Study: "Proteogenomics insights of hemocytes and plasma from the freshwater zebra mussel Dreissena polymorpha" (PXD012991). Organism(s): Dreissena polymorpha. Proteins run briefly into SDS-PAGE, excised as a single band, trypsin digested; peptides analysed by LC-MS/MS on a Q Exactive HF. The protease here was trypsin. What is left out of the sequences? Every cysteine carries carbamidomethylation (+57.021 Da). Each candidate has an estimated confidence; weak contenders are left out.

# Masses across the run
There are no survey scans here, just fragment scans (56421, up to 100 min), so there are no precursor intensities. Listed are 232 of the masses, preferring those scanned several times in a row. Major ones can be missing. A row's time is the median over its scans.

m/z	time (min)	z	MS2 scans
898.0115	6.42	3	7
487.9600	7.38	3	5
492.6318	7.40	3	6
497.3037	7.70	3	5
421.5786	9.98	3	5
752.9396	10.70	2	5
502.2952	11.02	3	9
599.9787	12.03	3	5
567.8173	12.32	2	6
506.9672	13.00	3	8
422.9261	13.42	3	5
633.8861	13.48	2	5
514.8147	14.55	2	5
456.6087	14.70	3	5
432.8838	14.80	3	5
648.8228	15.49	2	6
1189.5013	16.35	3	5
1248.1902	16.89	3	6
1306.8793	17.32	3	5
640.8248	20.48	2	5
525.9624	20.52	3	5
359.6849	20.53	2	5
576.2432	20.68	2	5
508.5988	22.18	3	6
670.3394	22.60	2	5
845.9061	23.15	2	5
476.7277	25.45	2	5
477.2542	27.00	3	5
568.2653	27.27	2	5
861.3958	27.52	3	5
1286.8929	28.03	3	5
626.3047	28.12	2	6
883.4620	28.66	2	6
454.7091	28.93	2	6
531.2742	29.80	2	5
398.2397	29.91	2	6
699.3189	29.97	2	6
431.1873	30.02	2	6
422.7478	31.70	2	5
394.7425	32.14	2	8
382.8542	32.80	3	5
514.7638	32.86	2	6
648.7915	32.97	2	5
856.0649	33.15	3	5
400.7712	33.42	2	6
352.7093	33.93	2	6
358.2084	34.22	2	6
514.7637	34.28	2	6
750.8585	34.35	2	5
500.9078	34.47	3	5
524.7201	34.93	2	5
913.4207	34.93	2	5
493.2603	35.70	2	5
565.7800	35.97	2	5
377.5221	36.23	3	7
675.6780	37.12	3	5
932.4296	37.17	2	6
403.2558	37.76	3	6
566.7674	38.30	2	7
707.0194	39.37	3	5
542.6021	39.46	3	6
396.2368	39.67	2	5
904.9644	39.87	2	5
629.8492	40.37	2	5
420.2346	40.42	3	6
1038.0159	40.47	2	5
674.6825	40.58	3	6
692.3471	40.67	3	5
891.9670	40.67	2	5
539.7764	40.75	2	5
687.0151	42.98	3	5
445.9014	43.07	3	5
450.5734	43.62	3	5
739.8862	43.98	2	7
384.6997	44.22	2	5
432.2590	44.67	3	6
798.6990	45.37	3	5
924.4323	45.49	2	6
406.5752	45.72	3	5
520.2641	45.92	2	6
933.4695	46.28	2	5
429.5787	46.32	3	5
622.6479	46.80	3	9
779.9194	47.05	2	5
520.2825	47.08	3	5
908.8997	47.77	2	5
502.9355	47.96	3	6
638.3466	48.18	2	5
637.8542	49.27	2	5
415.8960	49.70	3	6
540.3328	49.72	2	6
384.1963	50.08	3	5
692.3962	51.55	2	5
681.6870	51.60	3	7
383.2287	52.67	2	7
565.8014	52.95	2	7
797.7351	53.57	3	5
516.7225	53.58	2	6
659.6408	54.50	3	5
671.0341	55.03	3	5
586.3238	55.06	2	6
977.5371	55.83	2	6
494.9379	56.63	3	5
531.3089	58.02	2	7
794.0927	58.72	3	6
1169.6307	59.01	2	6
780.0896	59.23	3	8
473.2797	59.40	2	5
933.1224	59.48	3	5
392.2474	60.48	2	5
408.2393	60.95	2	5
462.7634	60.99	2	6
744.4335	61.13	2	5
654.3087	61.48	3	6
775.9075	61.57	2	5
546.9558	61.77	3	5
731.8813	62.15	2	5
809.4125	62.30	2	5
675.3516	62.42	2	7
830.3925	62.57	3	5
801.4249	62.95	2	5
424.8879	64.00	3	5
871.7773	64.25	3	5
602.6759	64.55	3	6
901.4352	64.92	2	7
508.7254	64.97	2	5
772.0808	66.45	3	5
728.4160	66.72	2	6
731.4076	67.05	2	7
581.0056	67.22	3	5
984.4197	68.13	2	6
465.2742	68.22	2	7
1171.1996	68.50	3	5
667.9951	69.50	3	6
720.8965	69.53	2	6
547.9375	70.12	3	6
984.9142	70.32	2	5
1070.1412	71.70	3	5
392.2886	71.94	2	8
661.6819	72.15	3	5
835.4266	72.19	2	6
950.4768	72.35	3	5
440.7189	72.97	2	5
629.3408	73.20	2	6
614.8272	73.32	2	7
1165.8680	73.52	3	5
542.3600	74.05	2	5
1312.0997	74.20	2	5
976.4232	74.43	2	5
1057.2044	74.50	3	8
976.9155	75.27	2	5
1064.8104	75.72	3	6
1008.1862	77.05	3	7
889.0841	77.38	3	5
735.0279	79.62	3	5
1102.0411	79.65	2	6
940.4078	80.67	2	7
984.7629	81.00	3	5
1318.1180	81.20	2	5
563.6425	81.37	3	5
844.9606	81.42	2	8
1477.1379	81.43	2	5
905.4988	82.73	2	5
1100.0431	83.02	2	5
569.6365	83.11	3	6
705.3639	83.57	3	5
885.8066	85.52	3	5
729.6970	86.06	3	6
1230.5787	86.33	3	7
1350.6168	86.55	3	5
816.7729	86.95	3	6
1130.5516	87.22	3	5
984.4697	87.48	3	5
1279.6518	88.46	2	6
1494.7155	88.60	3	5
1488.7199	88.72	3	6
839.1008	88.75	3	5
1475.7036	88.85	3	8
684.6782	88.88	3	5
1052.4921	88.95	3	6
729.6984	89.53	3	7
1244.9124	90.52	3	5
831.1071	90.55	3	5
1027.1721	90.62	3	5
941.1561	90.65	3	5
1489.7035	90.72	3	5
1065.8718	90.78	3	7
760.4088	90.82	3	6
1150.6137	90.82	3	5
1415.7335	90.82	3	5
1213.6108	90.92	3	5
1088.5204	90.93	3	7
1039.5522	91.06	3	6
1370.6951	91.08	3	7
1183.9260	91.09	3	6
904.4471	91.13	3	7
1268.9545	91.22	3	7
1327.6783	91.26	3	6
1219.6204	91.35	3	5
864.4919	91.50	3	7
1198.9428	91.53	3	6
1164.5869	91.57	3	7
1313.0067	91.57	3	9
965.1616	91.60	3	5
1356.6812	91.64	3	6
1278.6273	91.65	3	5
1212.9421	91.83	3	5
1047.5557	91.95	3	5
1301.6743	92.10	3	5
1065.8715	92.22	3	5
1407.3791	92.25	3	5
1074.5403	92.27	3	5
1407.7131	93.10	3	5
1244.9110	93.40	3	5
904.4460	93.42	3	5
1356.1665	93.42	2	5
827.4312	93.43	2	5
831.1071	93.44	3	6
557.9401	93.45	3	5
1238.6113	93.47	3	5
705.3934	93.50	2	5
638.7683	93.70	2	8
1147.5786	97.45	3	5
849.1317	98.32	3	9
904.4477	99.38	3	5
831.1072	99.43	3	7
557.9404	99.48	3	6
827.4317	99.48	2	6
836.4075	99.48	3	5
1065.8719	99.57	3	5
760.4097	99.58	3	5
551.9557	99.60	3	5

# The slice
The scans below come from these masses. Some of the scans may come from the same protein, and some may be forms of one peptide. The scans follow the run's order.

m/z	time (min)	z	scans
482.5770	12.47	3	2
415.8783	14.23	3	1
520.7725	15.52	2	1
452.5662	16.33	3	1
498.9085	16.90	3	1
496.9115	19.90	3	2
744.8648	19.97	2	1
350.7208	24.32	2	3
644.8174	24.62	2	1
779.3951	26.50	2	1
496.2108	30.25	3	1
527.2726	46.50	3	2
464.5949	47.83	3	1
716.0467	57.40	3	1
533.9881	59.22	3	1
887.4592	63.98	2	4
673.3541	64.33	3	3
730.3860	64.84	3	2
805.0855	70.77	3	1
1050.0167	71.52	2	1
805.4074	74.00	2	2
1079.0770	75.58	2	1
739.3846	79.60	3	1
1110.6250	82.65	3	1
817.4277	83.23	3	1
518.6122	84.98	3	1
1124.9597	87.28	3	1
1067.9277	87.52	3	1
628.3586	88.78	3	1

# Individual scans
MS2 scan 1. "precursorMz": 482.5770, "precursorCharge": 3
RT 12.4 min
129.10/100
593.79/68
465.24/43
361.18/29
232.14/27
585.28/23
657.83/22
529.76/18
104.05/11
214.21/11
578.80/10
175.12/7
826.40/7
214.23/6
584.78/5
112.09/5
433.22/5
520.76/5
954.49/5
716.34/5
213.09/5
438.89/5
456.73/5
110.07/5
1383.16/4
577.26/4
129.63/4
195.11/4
Ions assigned: 175.12 = y1, 232.14 = y2, 361.18 = y3, 577.26 = y5, 465.24 = y8^2, 529.76 = y9^2, 593.79 = y10^2, 438.89 = y11^3, 716.34 = y6-NH3, 456.73 = y8-NH3^2, 520.76 = y9-H2O^2, 585.28 = y10-NH3^2, 104.05 = imm. M, 112.09 = imm. R-NH3
Peptide call: MKQEPVRTDEGR (almost certain, 99%)

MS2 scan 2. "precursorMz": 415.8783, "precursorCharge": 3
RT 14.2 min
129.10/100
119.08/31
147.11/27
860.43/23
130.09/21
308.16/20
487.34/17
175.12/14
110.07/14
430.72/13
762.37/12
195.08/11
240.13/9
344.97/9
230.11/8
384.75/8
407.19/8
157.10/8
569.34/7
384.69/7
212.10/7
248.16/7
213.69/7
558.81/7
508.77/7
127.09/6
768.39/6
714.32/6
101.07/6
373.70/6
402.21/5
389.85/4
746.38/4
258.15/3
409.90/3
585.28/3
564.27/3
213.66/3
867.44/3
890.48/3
Ions assigned: 147.11 = y1, 407.19 = y3, 746.38 = y6, 373.70 = y6^2, 402.21 = y7^2, 860.43 = y8, 430.72 = y8^2, 508.77 = y10^2, 230.11 = b2, 129.10 = y1-H2O, 130.09 = y1-NH3, 258.15 = y2-H2O, 564.27 = y11-NH3^2, 212.10 = b2-H2O, 101.07 = imm. Q
Peptide call: TQGVGGPNKMEK (almost certain, 99%)

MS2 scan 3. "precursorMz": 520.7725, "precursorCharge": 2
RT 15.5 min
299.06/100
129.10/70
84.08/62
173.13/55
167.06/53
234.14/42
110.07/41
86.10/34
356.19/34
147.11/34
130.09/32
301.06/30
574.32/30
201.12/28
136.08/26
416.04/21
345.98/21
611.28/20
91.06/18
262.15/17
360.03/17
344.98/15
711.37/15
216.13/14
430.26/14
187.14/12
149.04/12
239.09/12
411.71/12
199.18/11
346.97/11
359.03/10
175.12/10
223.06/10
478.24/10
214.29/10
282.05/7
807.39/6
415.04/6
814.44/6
Ions assigned: 147.11 = y1, 234.14 = y2, 430.26 = y4, 574.32 = y6, 711.37 = y7, 356.19 = y7^2, 201.12 = b2, 611.28 = b6, 807.39 = b8, 129.10 = y1-H2O, 130.09 = y1-NH3, 216.13 = y2-H2O, 411.71 = y8-H2O^2, 173.13 = a2, 84.08 = imm. K-NH3, 86.10 = imm. L/I, 110.07 = imm. H
Peptide call: SLEHGSPVSK (almost certain, 99%)

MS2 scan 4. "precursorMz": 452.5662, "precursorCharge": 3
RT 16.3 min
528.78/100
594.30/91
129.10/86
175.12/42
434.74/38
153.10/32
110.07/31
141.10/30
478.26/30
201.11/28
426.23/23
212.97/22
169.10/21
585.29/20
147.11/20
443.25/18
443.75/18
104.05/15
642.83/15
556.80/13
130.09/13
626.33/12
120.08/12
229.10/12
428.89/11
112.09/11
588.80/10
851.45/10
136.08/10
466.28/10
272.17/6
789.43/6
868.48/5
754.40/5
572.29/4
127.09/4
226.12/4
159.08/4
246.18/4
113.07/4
Ions assigned: 175.12 = y1, 272.17 = y2, 868.48 = y7, 434.74 = y7^2, 478.26 = y8^2, 528.78 = y9^2, 594.30 = y10^2, 642.83 = y11^2, 428.89 = y11^3, 169.10 = b2, 626.33 = y5-NH3, 754.40 = y6-NH3, 851.45 = y7-NH3, 426.23 = y7-NH3^2, 585.29 = y10-H2O^2, 141.10 = a2, 201.11 = PM-CO internal, 226.12 = PQ internal, 229.10 = PM internal, 104.05 = imm. M, 112.09 = imm. R-NH3
Peptide call: APMTSPQSQRPR (almost certain, 99%)

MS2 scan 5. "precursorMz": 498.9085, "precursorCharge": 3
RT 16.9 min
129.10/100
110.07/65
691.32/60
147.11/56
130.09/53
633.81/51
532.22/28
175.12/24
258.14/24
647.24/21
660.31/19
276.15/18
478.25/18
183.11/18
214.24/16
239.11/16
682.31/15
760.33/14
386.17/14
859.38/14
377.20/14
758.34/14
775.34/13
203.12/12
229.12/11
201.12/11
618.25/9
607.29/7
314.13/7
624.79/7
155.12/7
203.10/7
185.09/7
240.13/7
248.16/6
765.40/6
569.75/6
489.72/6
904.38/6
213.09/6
Ions assigned: 147.11 = y1, 276.15 = y2, 377.20 = y3, 478.25 = y4, 607.29 = y5, 633.81 = y10^2, 691.32 = y11^2, 229.12 = b2, 760.33 = b6, 129.10 = y1-H2O, 130.09 = y1-NH3, 258.14 = y2-H2O, 624.79 = y10-H2O^2, 682.31 = y11-H2O^2, 201.12 = a2, 185.09 = TT-H2O internal, 203.10 = TT internal, 532.22 = DMRE internal
Peptide call: LDMREDKETTEK (almost certain, 99%)

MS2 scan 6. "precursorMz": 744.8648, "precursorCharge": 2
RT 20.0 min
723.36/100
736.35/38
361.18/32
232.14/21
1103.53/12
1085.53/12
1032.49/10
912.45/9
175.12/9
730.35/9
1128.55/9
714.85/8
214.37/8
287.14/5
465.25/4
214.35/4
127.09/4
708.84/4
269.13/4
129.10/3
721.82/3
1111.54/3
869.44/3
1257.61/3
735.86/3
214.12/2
Ions assigned: 175.12 = y1, 232.14 = y2, 361.18 = y3, 465.25 = y8^2, 912.45 = b7, 1128.55 = b9, 1257.61 = b10, 735.86 = precursor-H2O^2, 736.35 = precursor-NH3^2
Peptide call: MK[Carbamyl]QEPVRTDEGR (less likely, 30%); [Carbamyl]-MKQEPVRTDEGR (less likely, 10%); anything else (about even, 60%)
The peaks do not settle the modification site.

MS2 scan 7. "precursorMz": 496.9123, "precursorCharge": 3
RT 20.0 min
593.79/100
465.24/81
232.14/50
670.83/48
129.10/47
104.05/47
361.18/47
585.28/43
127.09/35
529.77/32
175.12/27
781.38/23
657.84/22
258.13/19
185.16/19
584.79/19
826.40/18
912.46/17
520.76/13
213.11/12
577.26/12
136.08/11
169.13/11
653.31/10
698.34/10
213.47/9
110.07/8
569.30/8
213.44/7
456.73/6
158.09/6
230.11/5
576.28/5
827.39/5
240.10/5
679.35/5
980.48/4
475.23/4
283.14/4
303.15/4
Against scan 1, the neutral mass is about 43.01 Da heavier. The peaks in common include scan 1's y1, y2, y3, y5, y8^2, y9^2 and y10^2.
Ions assigned: 175.12 = y1, 232.14 = y2, 361.18 = y3, 577.26 = y5, 465.24 = y8^2, 529.77 = y9^2, 593.79 = y10^2, 679.35 = y11^2, 303.15 = b2, 158.09 = y1-NH3, 520.76 = y9-H2O^2, 584.79 = y10-H2O^2, 585.28 = y10-NH3^2, 670.83 = y11-NH3^2, 569.30 = PVRTD internal, 698.34 = PVRTDE internal, 104.05 = imm. M
Peptide call: MK[Carbamyl]QEPVRTDEGR (about even, 60%); [Carbamyl]-MKQEPVRTDEGR (less likely, 30%); anything else (less likely, 10%)
The peaks do not settle the modification site.

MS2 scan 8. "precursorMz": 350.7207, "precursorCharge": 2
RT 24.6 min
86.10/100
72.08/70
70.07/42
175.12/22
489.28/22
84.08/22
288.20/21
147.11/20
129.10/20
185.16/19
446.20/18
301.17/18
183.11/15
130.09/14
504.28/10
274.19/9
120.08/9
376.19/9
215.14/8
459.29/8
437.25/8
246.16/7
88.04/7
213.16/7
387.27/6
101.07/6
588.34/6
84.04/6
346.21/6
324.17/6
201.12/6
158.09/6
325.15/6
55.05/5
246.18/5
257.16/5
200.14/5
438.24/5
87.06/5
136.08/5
Ions assigned: no ion series assigned
Peptide call: unassigned

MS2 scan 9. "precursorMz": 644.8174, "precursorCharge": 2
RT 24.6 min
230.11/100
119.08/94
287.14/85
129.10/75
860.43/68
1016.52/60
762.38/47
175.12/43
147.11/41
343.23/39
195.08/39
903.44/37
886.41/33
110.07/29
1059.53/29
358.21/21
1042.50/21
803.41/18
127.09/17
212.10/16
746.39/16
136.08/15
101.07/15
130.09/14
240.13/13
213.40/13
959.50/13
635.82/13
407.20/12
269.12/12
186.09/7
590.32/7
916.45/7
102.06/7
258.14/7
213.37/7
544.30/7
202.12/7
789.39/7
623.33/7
Ions assigned: no ion series assigned
Peptide call: unknown

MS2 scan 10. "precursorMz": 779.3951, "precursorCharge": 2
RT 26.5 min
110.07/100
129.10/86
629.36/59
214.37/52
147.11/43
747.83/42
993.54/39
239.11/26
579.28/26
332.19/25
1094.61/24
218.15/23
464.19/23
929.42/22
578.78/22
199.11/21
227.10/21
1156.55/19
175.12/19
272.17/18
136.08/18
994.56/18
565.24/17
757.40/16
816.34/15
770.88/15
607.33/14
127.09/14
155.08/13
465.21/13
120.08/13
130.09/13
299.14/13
Ions assigned: 147.11 = y1, 218.15 = y2, 332.19 = y3, 629.36 = y6, 993.54 = y9, 464.19 = b3, 565.24 = b4, 816.34 = b6, 929.42 = b7, 129.10 = y1-H2O, 130.09 = y1-NH3, 607.33 = y11-H2O^2, 299.14 = a2, 770.88 = precursor-NH3^2, 199.11 = PT internal, 239.11 = HT internal, 110.07 = imm. H, 136.08 = imm. Y
Peptide call: YYHTHNLPTVNAK (almost certain, 99%)

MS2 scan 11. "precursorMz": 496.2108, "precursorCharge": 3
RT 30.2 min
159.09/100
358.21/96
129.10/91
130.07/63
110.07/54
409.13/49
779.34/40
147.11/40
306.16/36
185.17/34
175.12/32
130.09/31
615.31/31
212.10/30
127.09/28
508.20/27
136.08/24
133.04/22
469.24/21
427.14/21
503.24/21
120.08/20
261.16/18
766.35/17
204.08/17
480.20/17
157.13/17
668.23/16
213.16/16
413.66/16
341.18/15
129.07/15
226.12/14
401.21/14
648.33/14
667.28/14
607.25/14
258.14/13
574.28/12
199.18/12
Ions assigned: 147.11 = y1, 261.16 = y2, 358.21 = y3, 615.31 = y6, 427.14 = b3, 129.10 = y1-H2O, 130.09 = y1-NH3, 341.18 = y3-NH3, 469.24 = y4-H2O, 409.13 = b3-H2O, 508.20 = b4-H2O, 668.23 = b5-H2O, 129.07 = GA internal, 212.10 = PN internal, 110.07 = imm. H, 133.04 = imm. C(cam), 159.09 = imm. W
Peptide call: ECHVCWGAEPNK (highly likely, 90%)

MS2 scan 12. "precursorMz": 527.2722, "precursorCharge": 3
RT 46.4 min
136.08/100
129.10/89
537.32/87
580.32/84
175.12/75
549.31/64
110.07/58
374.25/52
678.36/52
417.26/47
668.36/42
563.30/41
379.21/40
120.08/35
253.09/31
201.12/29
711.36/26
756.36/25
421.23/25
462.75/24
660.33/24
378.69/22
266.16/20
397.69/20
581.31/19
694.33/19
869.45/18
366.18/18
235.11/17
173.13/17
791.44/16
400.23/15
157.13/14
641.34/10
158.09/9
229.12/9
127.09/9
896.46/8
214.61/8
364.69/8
Ions assigned: 175.12 = y1, 756.36 = y5, 378.69 = y5^2, 869.45 = y6, 660.33 = y9^2, 417.26 = b3, 711.36 = b5, 158.09 = y1-NH3, 400.23 = b3-NH3, 694.33 = b5-NH3, 120.08 = imm. F
Peptide call: FIRM[Oxidation]FIRM[Oxidation]FMR (about even, 55%); FIRM[Oxidation]FIRMFM[Oxidation]R (about even, 40%)
The peaks do not settle the modification site.

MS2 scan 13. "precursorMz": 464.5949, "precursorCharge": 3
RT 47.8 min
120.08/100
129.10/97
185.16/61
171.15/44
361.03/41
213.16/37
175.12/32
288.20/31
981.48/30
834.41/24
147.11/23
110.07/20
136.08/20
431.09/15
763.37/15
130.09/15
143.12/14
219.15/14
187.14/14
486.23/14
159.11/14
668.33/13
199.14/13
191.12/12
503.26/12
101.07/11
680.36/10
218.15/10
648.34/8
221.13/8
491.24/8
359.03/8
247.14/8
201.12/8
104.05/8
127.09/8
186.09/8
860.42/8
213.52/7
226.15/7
Ions assigned: 147.11 = y1, 648.34 = y5, 763.37 = y6, 834.41 = y7, 981.48 = y8, 491.24 = y8^2, 213.16 = b2, 129.10 = y1-H2O, 130.09 = y1-NH3, 185.16 = a2, 101.07 = imm. Q, 104.05 = imm. M, 120.08 = imm. F
Peptide call: VLVVFADNQMKK (almost certain, 99%)

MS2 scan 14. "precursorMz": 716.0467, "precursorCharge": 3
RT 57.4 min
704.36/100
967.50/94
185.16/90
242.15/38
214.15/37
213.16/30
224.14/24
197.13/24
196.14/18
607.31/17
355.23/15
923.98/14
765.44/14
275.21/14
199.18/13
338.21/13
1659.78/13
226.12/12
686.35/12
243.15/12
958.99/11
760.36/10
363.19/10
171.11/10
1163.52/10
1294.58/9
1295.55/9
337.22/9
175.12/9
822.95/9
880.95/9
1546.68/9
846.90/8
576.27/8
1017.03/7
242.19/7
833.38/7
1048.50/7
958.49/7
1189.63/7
Ions assigned: 275.21 = y2, 765.44 = y14^2, 822.95 = y15^2, 923.98 = y17^2, 967.50 = y18^2, 1017.03 = y19^2, 213.16 = b2, 958.49 = y18-H2O^2, 958.99 = y18-NH3^2, 185.16 = a2
Peptide call: LVSSDDVGRDEASVQSLLKK (highly likely, 90%)

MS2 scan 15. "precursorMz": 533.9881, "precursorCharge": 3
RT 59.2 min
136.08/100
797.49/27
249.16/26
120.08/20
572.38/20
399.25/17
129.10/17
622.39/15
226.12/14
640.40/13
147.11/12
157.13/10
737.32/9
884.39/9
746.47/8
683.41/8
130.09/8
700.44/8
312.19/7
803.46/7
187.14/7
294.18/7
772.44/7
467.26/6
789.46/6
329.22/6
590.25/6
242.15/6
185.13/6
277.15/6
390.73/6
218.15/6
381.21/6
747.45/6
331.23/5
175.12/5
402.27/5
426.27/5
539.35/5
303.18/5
Ions assigned: 147.11 = y1, 218.15 = y2, 331.23 = y3, 402.27 = y4, 572.38 = y6, 700.44 = y7, 797.49 = y8, 399.25 = y8^2, 329.22 = b3, 426.27 = b4, 539.35 = b5, 640.40 = b6, 803.46 = b7, 129.10 = y1-H2O, 130.09 = y1-NH3, 683.41 = y7-NH3, 390.73 = y8-NH3^2, 312.19 = b3-NH3, 622.39 = b6-H2O, 157.13 = LA-CO internal, 185.13 = LA internal, 226.12 = PQ internal, 242.15 = GLA internal, 467.26 = PQGLA internal, 136.08 = imm. Y
Peptide call: KLSPLTYPQGLALAK (almost certain, 99%)

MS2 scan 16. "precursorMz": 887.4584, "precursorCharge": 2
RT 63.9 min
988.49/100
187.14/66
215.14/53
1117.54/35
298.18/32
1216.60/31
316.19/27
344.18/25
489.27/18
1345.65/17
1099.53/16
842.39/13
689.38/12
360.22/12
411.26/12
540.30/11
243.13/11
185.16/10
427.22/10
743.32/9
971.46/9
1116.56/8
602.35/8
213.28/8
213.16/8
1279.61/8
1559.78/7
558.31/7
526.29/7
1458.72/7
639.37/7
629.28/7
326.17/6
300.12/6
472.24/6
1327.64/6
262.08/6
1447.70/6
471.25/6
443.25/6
Ions assigned: 489.27 = y4, 602.35 = y5, 1116.56 = y10, 1279.61 = y11, 1447.70 = y13, 213.16 = b2, 471.25 = y4-H2O, 472.24 = y4-NH3, 1099.53 = y10-NH3, 185.16 = a2
Peptide call: VINPAYADNVDLNDIK (highly likely, 90%)

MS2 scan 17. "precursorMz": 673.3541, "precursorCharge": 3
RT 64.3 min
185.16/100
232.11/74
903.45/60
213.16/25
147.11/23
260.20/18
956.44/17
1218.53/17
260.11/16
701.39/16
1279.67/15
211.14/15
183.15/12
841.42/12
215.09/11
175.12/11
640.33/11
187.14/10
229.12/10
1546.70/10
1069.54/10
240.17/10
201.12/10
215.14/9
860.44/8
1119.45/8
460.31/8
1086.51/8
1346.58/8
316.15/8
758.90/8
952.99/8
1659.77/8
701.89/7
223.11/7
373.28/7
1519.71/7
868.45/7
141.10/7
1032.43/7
Against scan 14, the neutral mass is about 128.08 Da lighter. Shared peaks include that scan's b2. Moved by the same mass, divided by the ion's charge: scan 14's y14^2 to 701.39 (y13^2 here), y15^2 to 758.90 (y14^2 here), y18^2 to 903.45 (y17^2 here), y19^2 to 952.99 (y18^2 here).
Ions assigned: 147.11 = y1, 260.20 = y2, 373.28 = y3, 187.14 = y3^2, 460.31 = y4, 701.39 = y13^2, 758.90 = y14^2, 903.45 = y17^2, 952.99 = y18^2, 213.16 = b2, 185.16 = a2, 201.12 = SL internal
Peptide call: LVSSDDVGRDEASVQSLLK (highly likely, 90%)

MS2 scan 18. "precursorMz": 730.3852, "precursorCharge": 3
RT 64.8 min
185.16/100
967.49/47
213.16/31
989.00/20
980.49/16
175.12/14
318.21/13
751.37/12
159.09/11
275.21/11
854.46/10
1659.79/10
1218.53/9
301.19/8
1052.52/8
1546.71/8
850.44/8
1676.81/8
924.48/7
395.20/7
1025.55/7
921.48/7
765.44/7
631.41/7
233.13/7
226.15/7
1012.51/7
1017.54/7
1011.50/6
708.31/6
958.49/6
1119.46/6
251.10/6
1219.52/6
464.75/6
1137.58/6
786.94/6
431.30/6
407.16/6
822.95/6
Ions assigned: 318.21 = y2, 431.30 = y3, 786.94 = y14^2, 989.00 = y18^2, 213.16 = b2, 301.19 = y2-NH3, 980.49 = y18-NH3^2, 185.16 = a2
Peptide call: LVSSDDVGRDEASVQSLLK[Carbamyl]K (less likely, 35%); LVSSDDVGRDEASVQSLLKK[Carbamyl] (less likely, 5%); anything else (about even, 60%)
The peaks do not settle the modification site.

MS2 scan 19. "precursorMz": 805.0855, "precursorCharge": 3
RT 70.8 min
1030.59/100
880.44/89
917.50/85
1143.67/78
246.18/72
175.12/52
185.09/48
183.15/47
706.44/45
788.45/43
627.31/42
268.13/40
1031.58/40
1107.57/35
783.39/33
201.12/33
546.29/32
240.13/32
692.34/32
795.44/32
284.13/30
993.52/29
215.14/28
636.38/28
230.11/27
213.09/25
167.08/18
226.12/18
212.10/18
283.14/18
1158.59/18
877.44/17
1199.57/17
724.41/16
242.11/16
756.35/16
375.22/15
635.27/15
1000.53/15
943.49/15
Ions assigned: 246.18 = y2, 788.45 = y7, 917.50 = y8, 1030.59 = y9, 1143.67 = y10, 636.38 = y11^2, 943.49 = y16^2, 1000.53 = y17^2, 1158.59 = y20^2, 185.09 = b2, 627.31 = b6, 756.35 = b7, 692.34 = b12^2, 167.08 = b2-H2O, 268.13 = b3-H2O, 212.10 = TQ-H2O internal, 215.14 = TI internal, 230.11 = TQ internal
Peptide call: PSTQNVEEQEKLLEEAQTIVK (almost certain, 99%)

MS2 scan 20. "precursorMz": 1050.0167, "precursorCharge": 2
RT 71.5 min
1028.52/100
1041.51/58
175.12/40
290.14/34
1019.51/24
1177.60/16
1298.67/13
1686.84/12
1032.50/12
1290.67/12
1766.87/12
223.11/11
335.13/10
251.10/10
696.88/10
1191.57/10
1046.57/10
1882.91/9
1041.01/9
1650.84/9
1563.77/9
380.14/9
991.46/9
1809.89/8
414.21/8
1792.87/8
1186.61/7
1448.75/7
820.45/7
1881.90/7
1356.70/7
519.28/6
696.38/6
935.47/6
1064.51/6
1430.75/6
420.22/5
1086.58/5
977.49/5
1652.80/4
Ions assigned: 175.12 = y1, 519.28 = y5, 820.45 = y8, 935.47 = y9, 1064.51 = y10, 1177.60 = y11, 1290.67 = y12, 696.38 = y13^2, 1448.75 = y14, 1563.77 = y15, 1650.84 = y16, 335.13 = b3, 1430.75 = y14-H2O, 1041.01 = precursor-NH3^2, 696.88 = y13^2 13C, 1041.51 = precursor-NH3^2 13C
Peptide call: YGNISDGTILEDTTVTVSGR picked at isotope +1 (almost certain, 98%)

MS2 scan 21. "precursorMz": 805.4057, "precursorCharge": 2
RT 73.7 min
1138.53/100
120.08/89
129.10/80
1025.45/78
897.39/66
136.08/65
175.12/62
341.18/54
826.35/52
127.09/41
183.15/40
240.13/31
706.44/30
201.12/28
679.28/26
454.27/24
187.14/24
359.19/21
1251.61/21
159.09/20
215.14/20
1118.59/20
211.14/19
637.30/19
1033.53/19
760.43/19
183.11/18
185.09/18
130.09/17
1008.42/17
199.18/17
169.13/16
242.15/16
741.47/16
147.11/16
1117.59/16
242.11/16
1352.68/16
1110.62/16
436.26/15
Ions assigned: 175.12 = y1, 679.28 = y5, 826.35 = y6, 897.39 = y7, 1025.45 = y8, 1138.53 = y9, 1251.61 = y10, 1352.68 = y11, 359.19 = b4, 1008.42 = y8-NH3, 240.13 = b3-H2O, 341.18 = b4-H2O, 454.27 = b5-H2O, 183.11 = VT-H2O internal, 187.14 = TI-CO internal, 201.12 = VT internal, 215.14 = TI internal, 242.15 = LQ internal, 120.08 = imm. F
Peptide call: ASVTILQAFCENTR (almost certain, 99%)

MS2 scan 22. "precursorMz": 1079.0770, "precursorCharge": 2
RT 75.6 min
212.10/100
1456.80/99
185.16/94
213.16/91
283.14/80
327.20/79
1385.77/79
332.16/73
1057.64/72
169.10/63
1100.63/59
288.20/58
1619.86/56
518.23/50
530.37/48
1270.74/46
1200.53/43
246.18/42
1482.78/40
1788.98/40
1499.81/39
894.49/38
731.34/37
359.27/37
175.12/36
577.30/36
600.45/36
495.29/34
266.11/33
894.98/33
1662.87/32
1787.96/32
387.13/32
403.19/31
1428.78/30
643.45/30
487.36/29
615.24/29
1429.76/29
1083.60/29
Ions assigned: no ion series assigned
Peptide call: unassigned

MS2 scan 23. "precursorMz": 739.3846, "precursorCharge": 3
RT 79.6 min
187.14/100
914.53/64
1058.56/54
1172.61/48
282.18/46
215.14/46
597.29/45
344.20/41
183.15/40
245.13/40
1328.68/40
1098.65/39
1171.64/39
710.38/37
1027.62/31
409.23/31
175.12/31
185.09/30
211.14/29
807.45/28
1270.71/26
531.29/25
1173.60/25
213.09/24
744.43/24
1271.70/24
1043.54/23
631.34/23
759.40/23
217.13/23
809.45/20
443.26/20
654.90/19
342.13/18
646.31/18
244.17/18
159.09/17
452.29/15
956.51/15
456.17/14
Ions assigned: 175.12 = y1, 531.29 = y4, 646.31 = y5, 759.40 = y6, 1058.56 = y9, 1171.64 = y10, 1270.71 = y11, 807.45 = y14^2, 213.09 = b2, 342.13 = b3, 456.17 = b4, 185.09 = a2, 344.20 = PFV internal, 443.26 = PFVV internal
Peptide call: DPENFPFVVIGNKIDLENR (almost certain, 99%)

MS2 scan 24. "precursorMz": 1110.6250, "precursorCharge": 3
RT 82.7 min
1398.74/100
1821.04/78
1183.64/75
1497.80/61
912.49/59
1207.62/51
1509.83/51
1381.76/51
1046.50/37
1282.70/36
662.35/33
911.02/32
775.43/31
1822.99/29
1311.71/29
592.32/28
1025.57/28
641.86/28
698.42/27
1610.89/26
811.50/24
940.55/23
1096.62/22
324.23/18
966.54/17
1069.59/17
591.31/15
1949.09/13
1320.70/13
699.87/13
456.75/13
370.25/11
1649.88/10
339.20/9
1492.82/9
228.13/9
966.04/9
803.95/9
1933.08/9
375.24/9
Ions assigned: 375.24 = y3, 591.31 = y5, 662.35 = y6, 775.43 = y7, 912.49 = y8, 456.75 = y8^2, 1025.57 = y9, 1096.62 = y10, 1311.71 = y12, 1398.74 = y13, 699.87 = y13^2, 1497.80 = y14, 1610.89 = y15, 1821.04 = y17, 911.02 = y17^2, 1949.09 = y18, 370.25 = b4, 698.42 = b7, 811.50 = b8, 940.55 = b9, 1069.59 = b10, 1183.64 = b11, 592.32 = b11^2, 1282.70 = b12, 641.86 = b12^2, 1381.76 = b13, 1509.83 = b14, 803.95 = b15^2, 966.04 = y18-H2O^2, 966.54 = y18-NH3^2, 1492.82 = b14-NH3, 228.13 = NI internal, 324.23 = PLL internal, 339.20 = QPL internal
Peptide call: KGAITNILEENVVQPLLVSQSAIHLASETVR (almost certain, 99%)

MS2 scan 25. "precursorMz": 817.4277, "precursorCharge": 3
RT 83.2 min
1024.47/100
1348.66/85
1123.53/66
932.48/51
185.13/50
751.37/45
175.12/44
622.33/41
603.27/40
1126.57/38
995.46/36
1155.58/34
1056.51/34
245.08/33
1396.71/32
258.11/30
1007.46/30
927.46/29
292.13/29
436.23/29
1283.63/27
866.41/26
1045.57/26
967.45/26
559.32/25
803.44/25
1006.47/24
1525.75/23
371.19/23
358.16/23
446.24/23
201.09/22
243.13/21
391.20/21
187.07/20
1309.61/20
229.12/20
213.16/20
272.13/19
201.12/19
Ions assigned: 622.33 = y5, 927.46 = y8, 1056.51 = y9, 1155.58 = y10, 1283.63 = y11, 1396.71 = y12, 1525.75 = y13, 185.13 = b2, 258.11 = AAD internal, 272.13 = AEA internal, 292.13 = FGS internal, 371.19 = LQE internal
Peptide call: IAEAADILQELQVETFGSMEKK (highly likely, 90%)
Another precursor seems to contribute: EADELFAAGEYQVGTDESVFNR (3+), giving 175.12 = y1, 201.09 = b2, 436.23 = y3, 751.37 = y6, 967.45 = y8, 1024.47 = y9, 1123.53 = y10

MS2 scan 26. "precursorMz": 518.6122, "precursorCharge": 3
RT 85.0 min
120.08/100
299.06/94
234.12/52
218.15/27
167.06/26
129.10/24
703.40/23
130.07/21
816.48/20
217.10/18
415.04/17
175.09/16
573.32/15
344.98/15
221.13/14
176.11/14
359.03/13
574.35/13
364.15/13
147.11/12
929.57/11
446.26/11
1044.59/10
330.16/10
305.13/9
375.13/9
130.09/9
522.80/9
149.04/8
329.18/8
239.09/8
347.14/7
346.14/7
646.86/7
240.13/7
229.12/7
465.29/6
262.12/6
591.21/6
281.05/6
Ions assigned: no ion series assigned
Peptide call: none found

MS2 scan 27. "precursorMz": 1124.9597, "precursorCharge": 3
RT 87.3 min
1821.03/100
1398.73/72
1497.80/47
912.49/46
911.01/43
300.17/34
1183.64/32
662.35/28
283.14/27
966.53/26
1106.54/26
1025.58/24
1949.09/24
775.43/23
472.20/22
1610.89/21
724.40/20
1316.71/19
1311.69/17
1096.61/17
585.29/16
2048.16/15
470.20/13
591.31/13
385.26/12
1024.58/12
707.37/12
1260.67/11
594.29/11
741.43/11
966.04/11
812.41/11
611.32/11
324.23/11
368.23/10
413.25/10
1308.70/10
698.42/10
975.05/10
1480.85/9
Relative to scan 24, the neutral mass is about 43.00 Da heavier. Shared peaks include scan 24's y10, y12, y13, y14, y15, y17, y17^2 and y18. Moved by the same mass: scan 24's b4 to 413.25, b7 to 741.43.
Ions assigned: 591.31 = y5, 662.35 = y6, 775.43 = y7, 912.49 = y8, 1025.58 = y9, 1096.61 = y10, 1183.64 = y11, 1311.69 = y12, 1398.73 = y13, 1497.80 = y14, 1610.89 = y15, 1821.03 = y17, 911.01 = y17^2, 1949.09 = y18, 975.05 = y18^2, 2048.16 = y19, 1024.58 = y19^2, 1316.71 = y24^2, 300.17 = b3, 413.25 = b4, 741.43 = b7, 966.04 = y18-H2O^2, 283.14 = b3-NH3, 611.32 = b6-NH3, 724.40 = b7-NH3, 966.53 = b9-NH3, 1308.70 = b12-NH3, 385.26 = a4, 324.23 = PLL internal, 472.20 = EENV internal
Peptide call: K[Carbamyl]GAITNILEENVVQPLLVSQSAIHLASETVR (more likely than not, 80%); [Carbamyl]-KGAITNILEENVVQPLLVSQSAIHLASETVR (less likely, 10%)
The peaks do not settle the modification site.

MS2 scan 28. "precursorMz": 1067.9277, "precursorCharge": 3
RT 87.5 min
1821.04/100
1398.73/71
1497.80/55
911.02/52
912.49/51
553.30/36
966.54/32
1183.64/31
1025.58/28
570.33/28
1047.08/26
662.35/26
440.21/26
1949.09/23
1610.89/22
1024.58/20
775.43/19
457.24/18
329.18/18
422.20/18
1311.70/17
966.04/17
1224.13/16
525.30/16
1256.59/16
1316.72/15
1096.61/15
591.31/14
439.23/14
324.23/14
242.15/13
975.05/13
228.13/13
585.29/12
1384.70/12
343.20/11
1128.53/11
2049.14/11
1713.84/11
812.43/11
Relative to scan 24, the neutral mass is about 128.09 Da lighter. The peaks in common include that scan's y10, y12, y13, y14, y15, y17, y17^2 and y18. Moved by the same mass: scan 24's b4 to 242.15 (b3 here), b7 to 570.33 (b6 here).
Ions assigned: 591.31 = y5, 662.35 = y6, 775.43 = y7, 912.49 = y8, 1025.58 = y9, 1096.61 = y10, 1183.64 = y11, 1311.70 = y12, 1398.73 = y13, 1497.80 = y14, 1610.89 = y15, 1821.04 = y17, 911.02 = y17^2, 1949.09 = y18, 975.05 = y18^2, 1024.58 = y19^2, 1316.72 = y24^2, 242.15 = b3, 343.20 = b4, 457.24 = b5, 570.33 = b6, 966.04 = y18-H2O^2, 966.54 = y18-NH3^2, 439.23 = b5-H2O, 440.21 = b5-NH3, 553.30 = b6-NH3, 228.13 = NI internal, 324.23 = PLL internal, 329.18 = ITN internal
Peptide call: GAITNILEENVVQPLLVSQSAIHLASETVR (highly likely, 90%)

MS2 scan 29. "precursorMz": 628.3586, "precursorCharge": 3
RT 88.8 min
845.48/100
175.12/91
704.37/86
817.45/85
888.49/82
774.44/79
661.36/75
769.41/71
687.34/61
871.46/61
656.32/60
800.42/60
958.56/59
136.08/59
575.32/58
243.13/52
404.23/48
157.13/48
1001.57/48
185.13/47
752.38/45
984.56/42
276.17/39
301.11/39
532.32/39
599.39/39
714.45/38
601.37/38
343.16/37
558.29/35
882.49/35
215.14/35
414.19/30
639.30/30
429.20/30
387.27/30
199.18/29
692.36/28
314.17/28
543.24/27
Ions assigned: 175.12 = y1, 276.17 = y2, 404.23 = y3, 575.32 = y4, 704.37 = y5, 817.45 = y6, 888.49 = y7, 1001.57 = y8, 343.16 = b3, 414.19 = b4, 656.32 = b6, 769.41 = b7, 882.49 = b8, 558.29 = y4-NH3, 687.34 = y5-NH3, 800.42 = y6-NH3, 871.46 = y7-NH3, 984.56 = y8-NH3, 639.30 = b6-NH3, 752.38 = b7-NH3, 157.13 = AL-CO internal, 185.13 = AL internal, 215.14 = LE-CO internal, 243.13 = LE internal, 301.11 = NDA internal, 314.17 = ALE internal, 429.20 = DALE internal
Peptide call: LNDALEILLALEK[Carbamyl]QTR (highly likely, 90%)

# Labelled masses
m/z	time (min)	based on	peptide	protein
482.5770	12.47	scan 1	MKQEPVRTDEGR	Uncharacterized protein (A0A9D4JQG1)
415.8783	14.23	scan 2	TQGVGGPNKMEK	T-complex protein 1 subunit delta (A0A9D4LKH8)
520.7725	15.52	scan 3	SLEHGSPVSK	Vacuolar protein sorting-associated protein 35 (A0A9D4L1Z8)
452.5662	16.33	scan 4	APMTSPQSQRPR	Uncharacterized protein (A0A9D4EYD0)
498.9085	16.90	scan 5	LDMREDKETTEK	a variant or close relative of Ras-related C3 botulinum toxin substrate 1 (A0A9D4MBW9)
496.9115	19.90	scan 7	MK[Carbamyl]QEPVRTDEGR (site uncertain)	Uncharacterized protein (A0A9D4JQG1)
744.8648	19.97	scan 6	MK[Carbamyl]QEPVRTDEGR (only a guess)	Uncharacterized protein (A0A9D4JQG1), if the peptide is right
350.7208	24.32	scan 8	unlabelled	-
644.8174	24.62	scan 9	unlabelled	-
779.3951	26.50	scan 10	YYHTHNLPTVNAK	Uncharacterized protein (A0A9D4EYD0)
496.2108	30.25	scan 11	ECHVCWGAEPNK	Uncharacterized protein (A0A9D4NHY1)
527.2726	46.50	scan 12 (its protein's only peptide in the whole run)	FIRM[Oxidation]FIRM[Oxidation]FMR (site uncertain)	Uncharacterized protein (A0A9D4LNX6) (rests on one peptide)
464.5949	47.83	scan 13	VLVVFADNQMKK	Uncharacterized protein (A0A9D4EYD0)
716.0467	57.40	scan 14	LVSSDDVGRDEASVQSLLKK	Uncharacterized protein (A0A9D4LGQ5)
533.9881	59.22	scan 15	KLSPLTYPQGLALAK	a variant or close relative of Ras-related C3 botulinum toxin substrate 1 (A0A9D4MBW9)
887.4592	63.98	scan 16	VINPAYADNVDLNDIK	T-complex protein 1 subunit delta (A0A9D4LKH8)
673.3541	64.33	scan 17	LVSSDDVGRDEASVQSLLK	Uncharacterized protein (A0A9D4LGQ5)
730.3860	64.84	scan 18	LVSSDDVGRDEASVQSLLK[Carbamyl]K (only a guess)	Uncharacterized protein (A0A9D4LGQ5), if the peptide is right
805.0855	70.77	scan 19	PSTQNVEEQEKLLEEAQTIVK	Vacuolar protein sorting-associated protein 35 (A0A9D4L1Z8)
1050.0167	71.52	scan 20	YGNISDGTILEDTTVTVSGR picked at isotope +1	Lysine--tRNA ligase (A0A9D4IE83)
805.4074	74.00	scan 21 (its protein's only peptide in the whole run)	ASVTILQAFCENTR	Stalled ribosome sensor GCN1-like HEAT repeats region domain-containing protein (A0A9D4RZZ4) (rests on one peptide)
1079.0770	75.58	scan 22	unlabelled	-
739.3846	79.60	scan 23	DPENFPFVVIGNKIDLENR	Ras-related protein Rab-7a (A0A9D4GKL0)
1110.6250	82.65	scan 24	KGAITNILEENVVQPLLVSQSAIHLASETVR	T-complex protein 1 subunit delta (A0A9D4LKH8)
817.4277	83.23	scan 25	IAEAADILQELQVETFGSMEKK	PCI domain-containing protein (A0A9D4LRE2)
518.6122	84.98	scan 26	unlabelled	-
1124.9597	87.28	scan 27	K[Carbamyl]GAITNILEENVVQPLLVSQSAIHLASETVR (site uncertain)	T-complex protein 1 subunit delta (A0A9D4LKH8)
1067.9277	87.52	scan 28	GAITNILEENVVQPLLVSQSAIHLASETVR	T-complex protein 1 subunit delta (A0A9D4LKH8)
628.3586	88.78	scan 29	LNDALEILLALEK[Carbamyl]QTR	PCI domain-containing protein (A0A9D4LRE2)

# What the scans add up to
- Scans 2, 16, 24, 27 and 28: 4 peptides of T-complex protein 1 subunit delta (DPMN_101754, A0A9D4LKH8). These scans cover residues 290-305, 329-340 and 593-623 of its 635 residues.
- Scans 3 and 19: 2 peptides of Vacuolar protein sorting-associated protein 35 (DPMN_092292, A0A9D4L1Z8). These scans cover residues 2-22 and 396-405 of its 517 residues.
- Scans 4, 10 and 13: 3 peptides of Uncharacterized protein (DPMN_167206, A0A9D4EYD0). These scans cover residues 329-340, 438-449 and 477-489 of its 506 residues.
- Scans 5 and 15: 2 peptides of Ras-related C3 botulinum toxin substrate 1 (DPMN_035436, A0A9D4MBW9) or of its close relatives.
- Scans 14 and 17: 2 peptides of Uncharacterized protein (DPMN_099619, A0A9D4LGQ5). These scans cover residues 7-26 of its 60 residues. Scan 18 may belong here too.
- Scans 25 and 29: 2 peptides of PCI domain-containing protein (DPMN_026575, A0A9D4LRE2). These scans cover residues 37-52 and 156-177 of its 454 residues.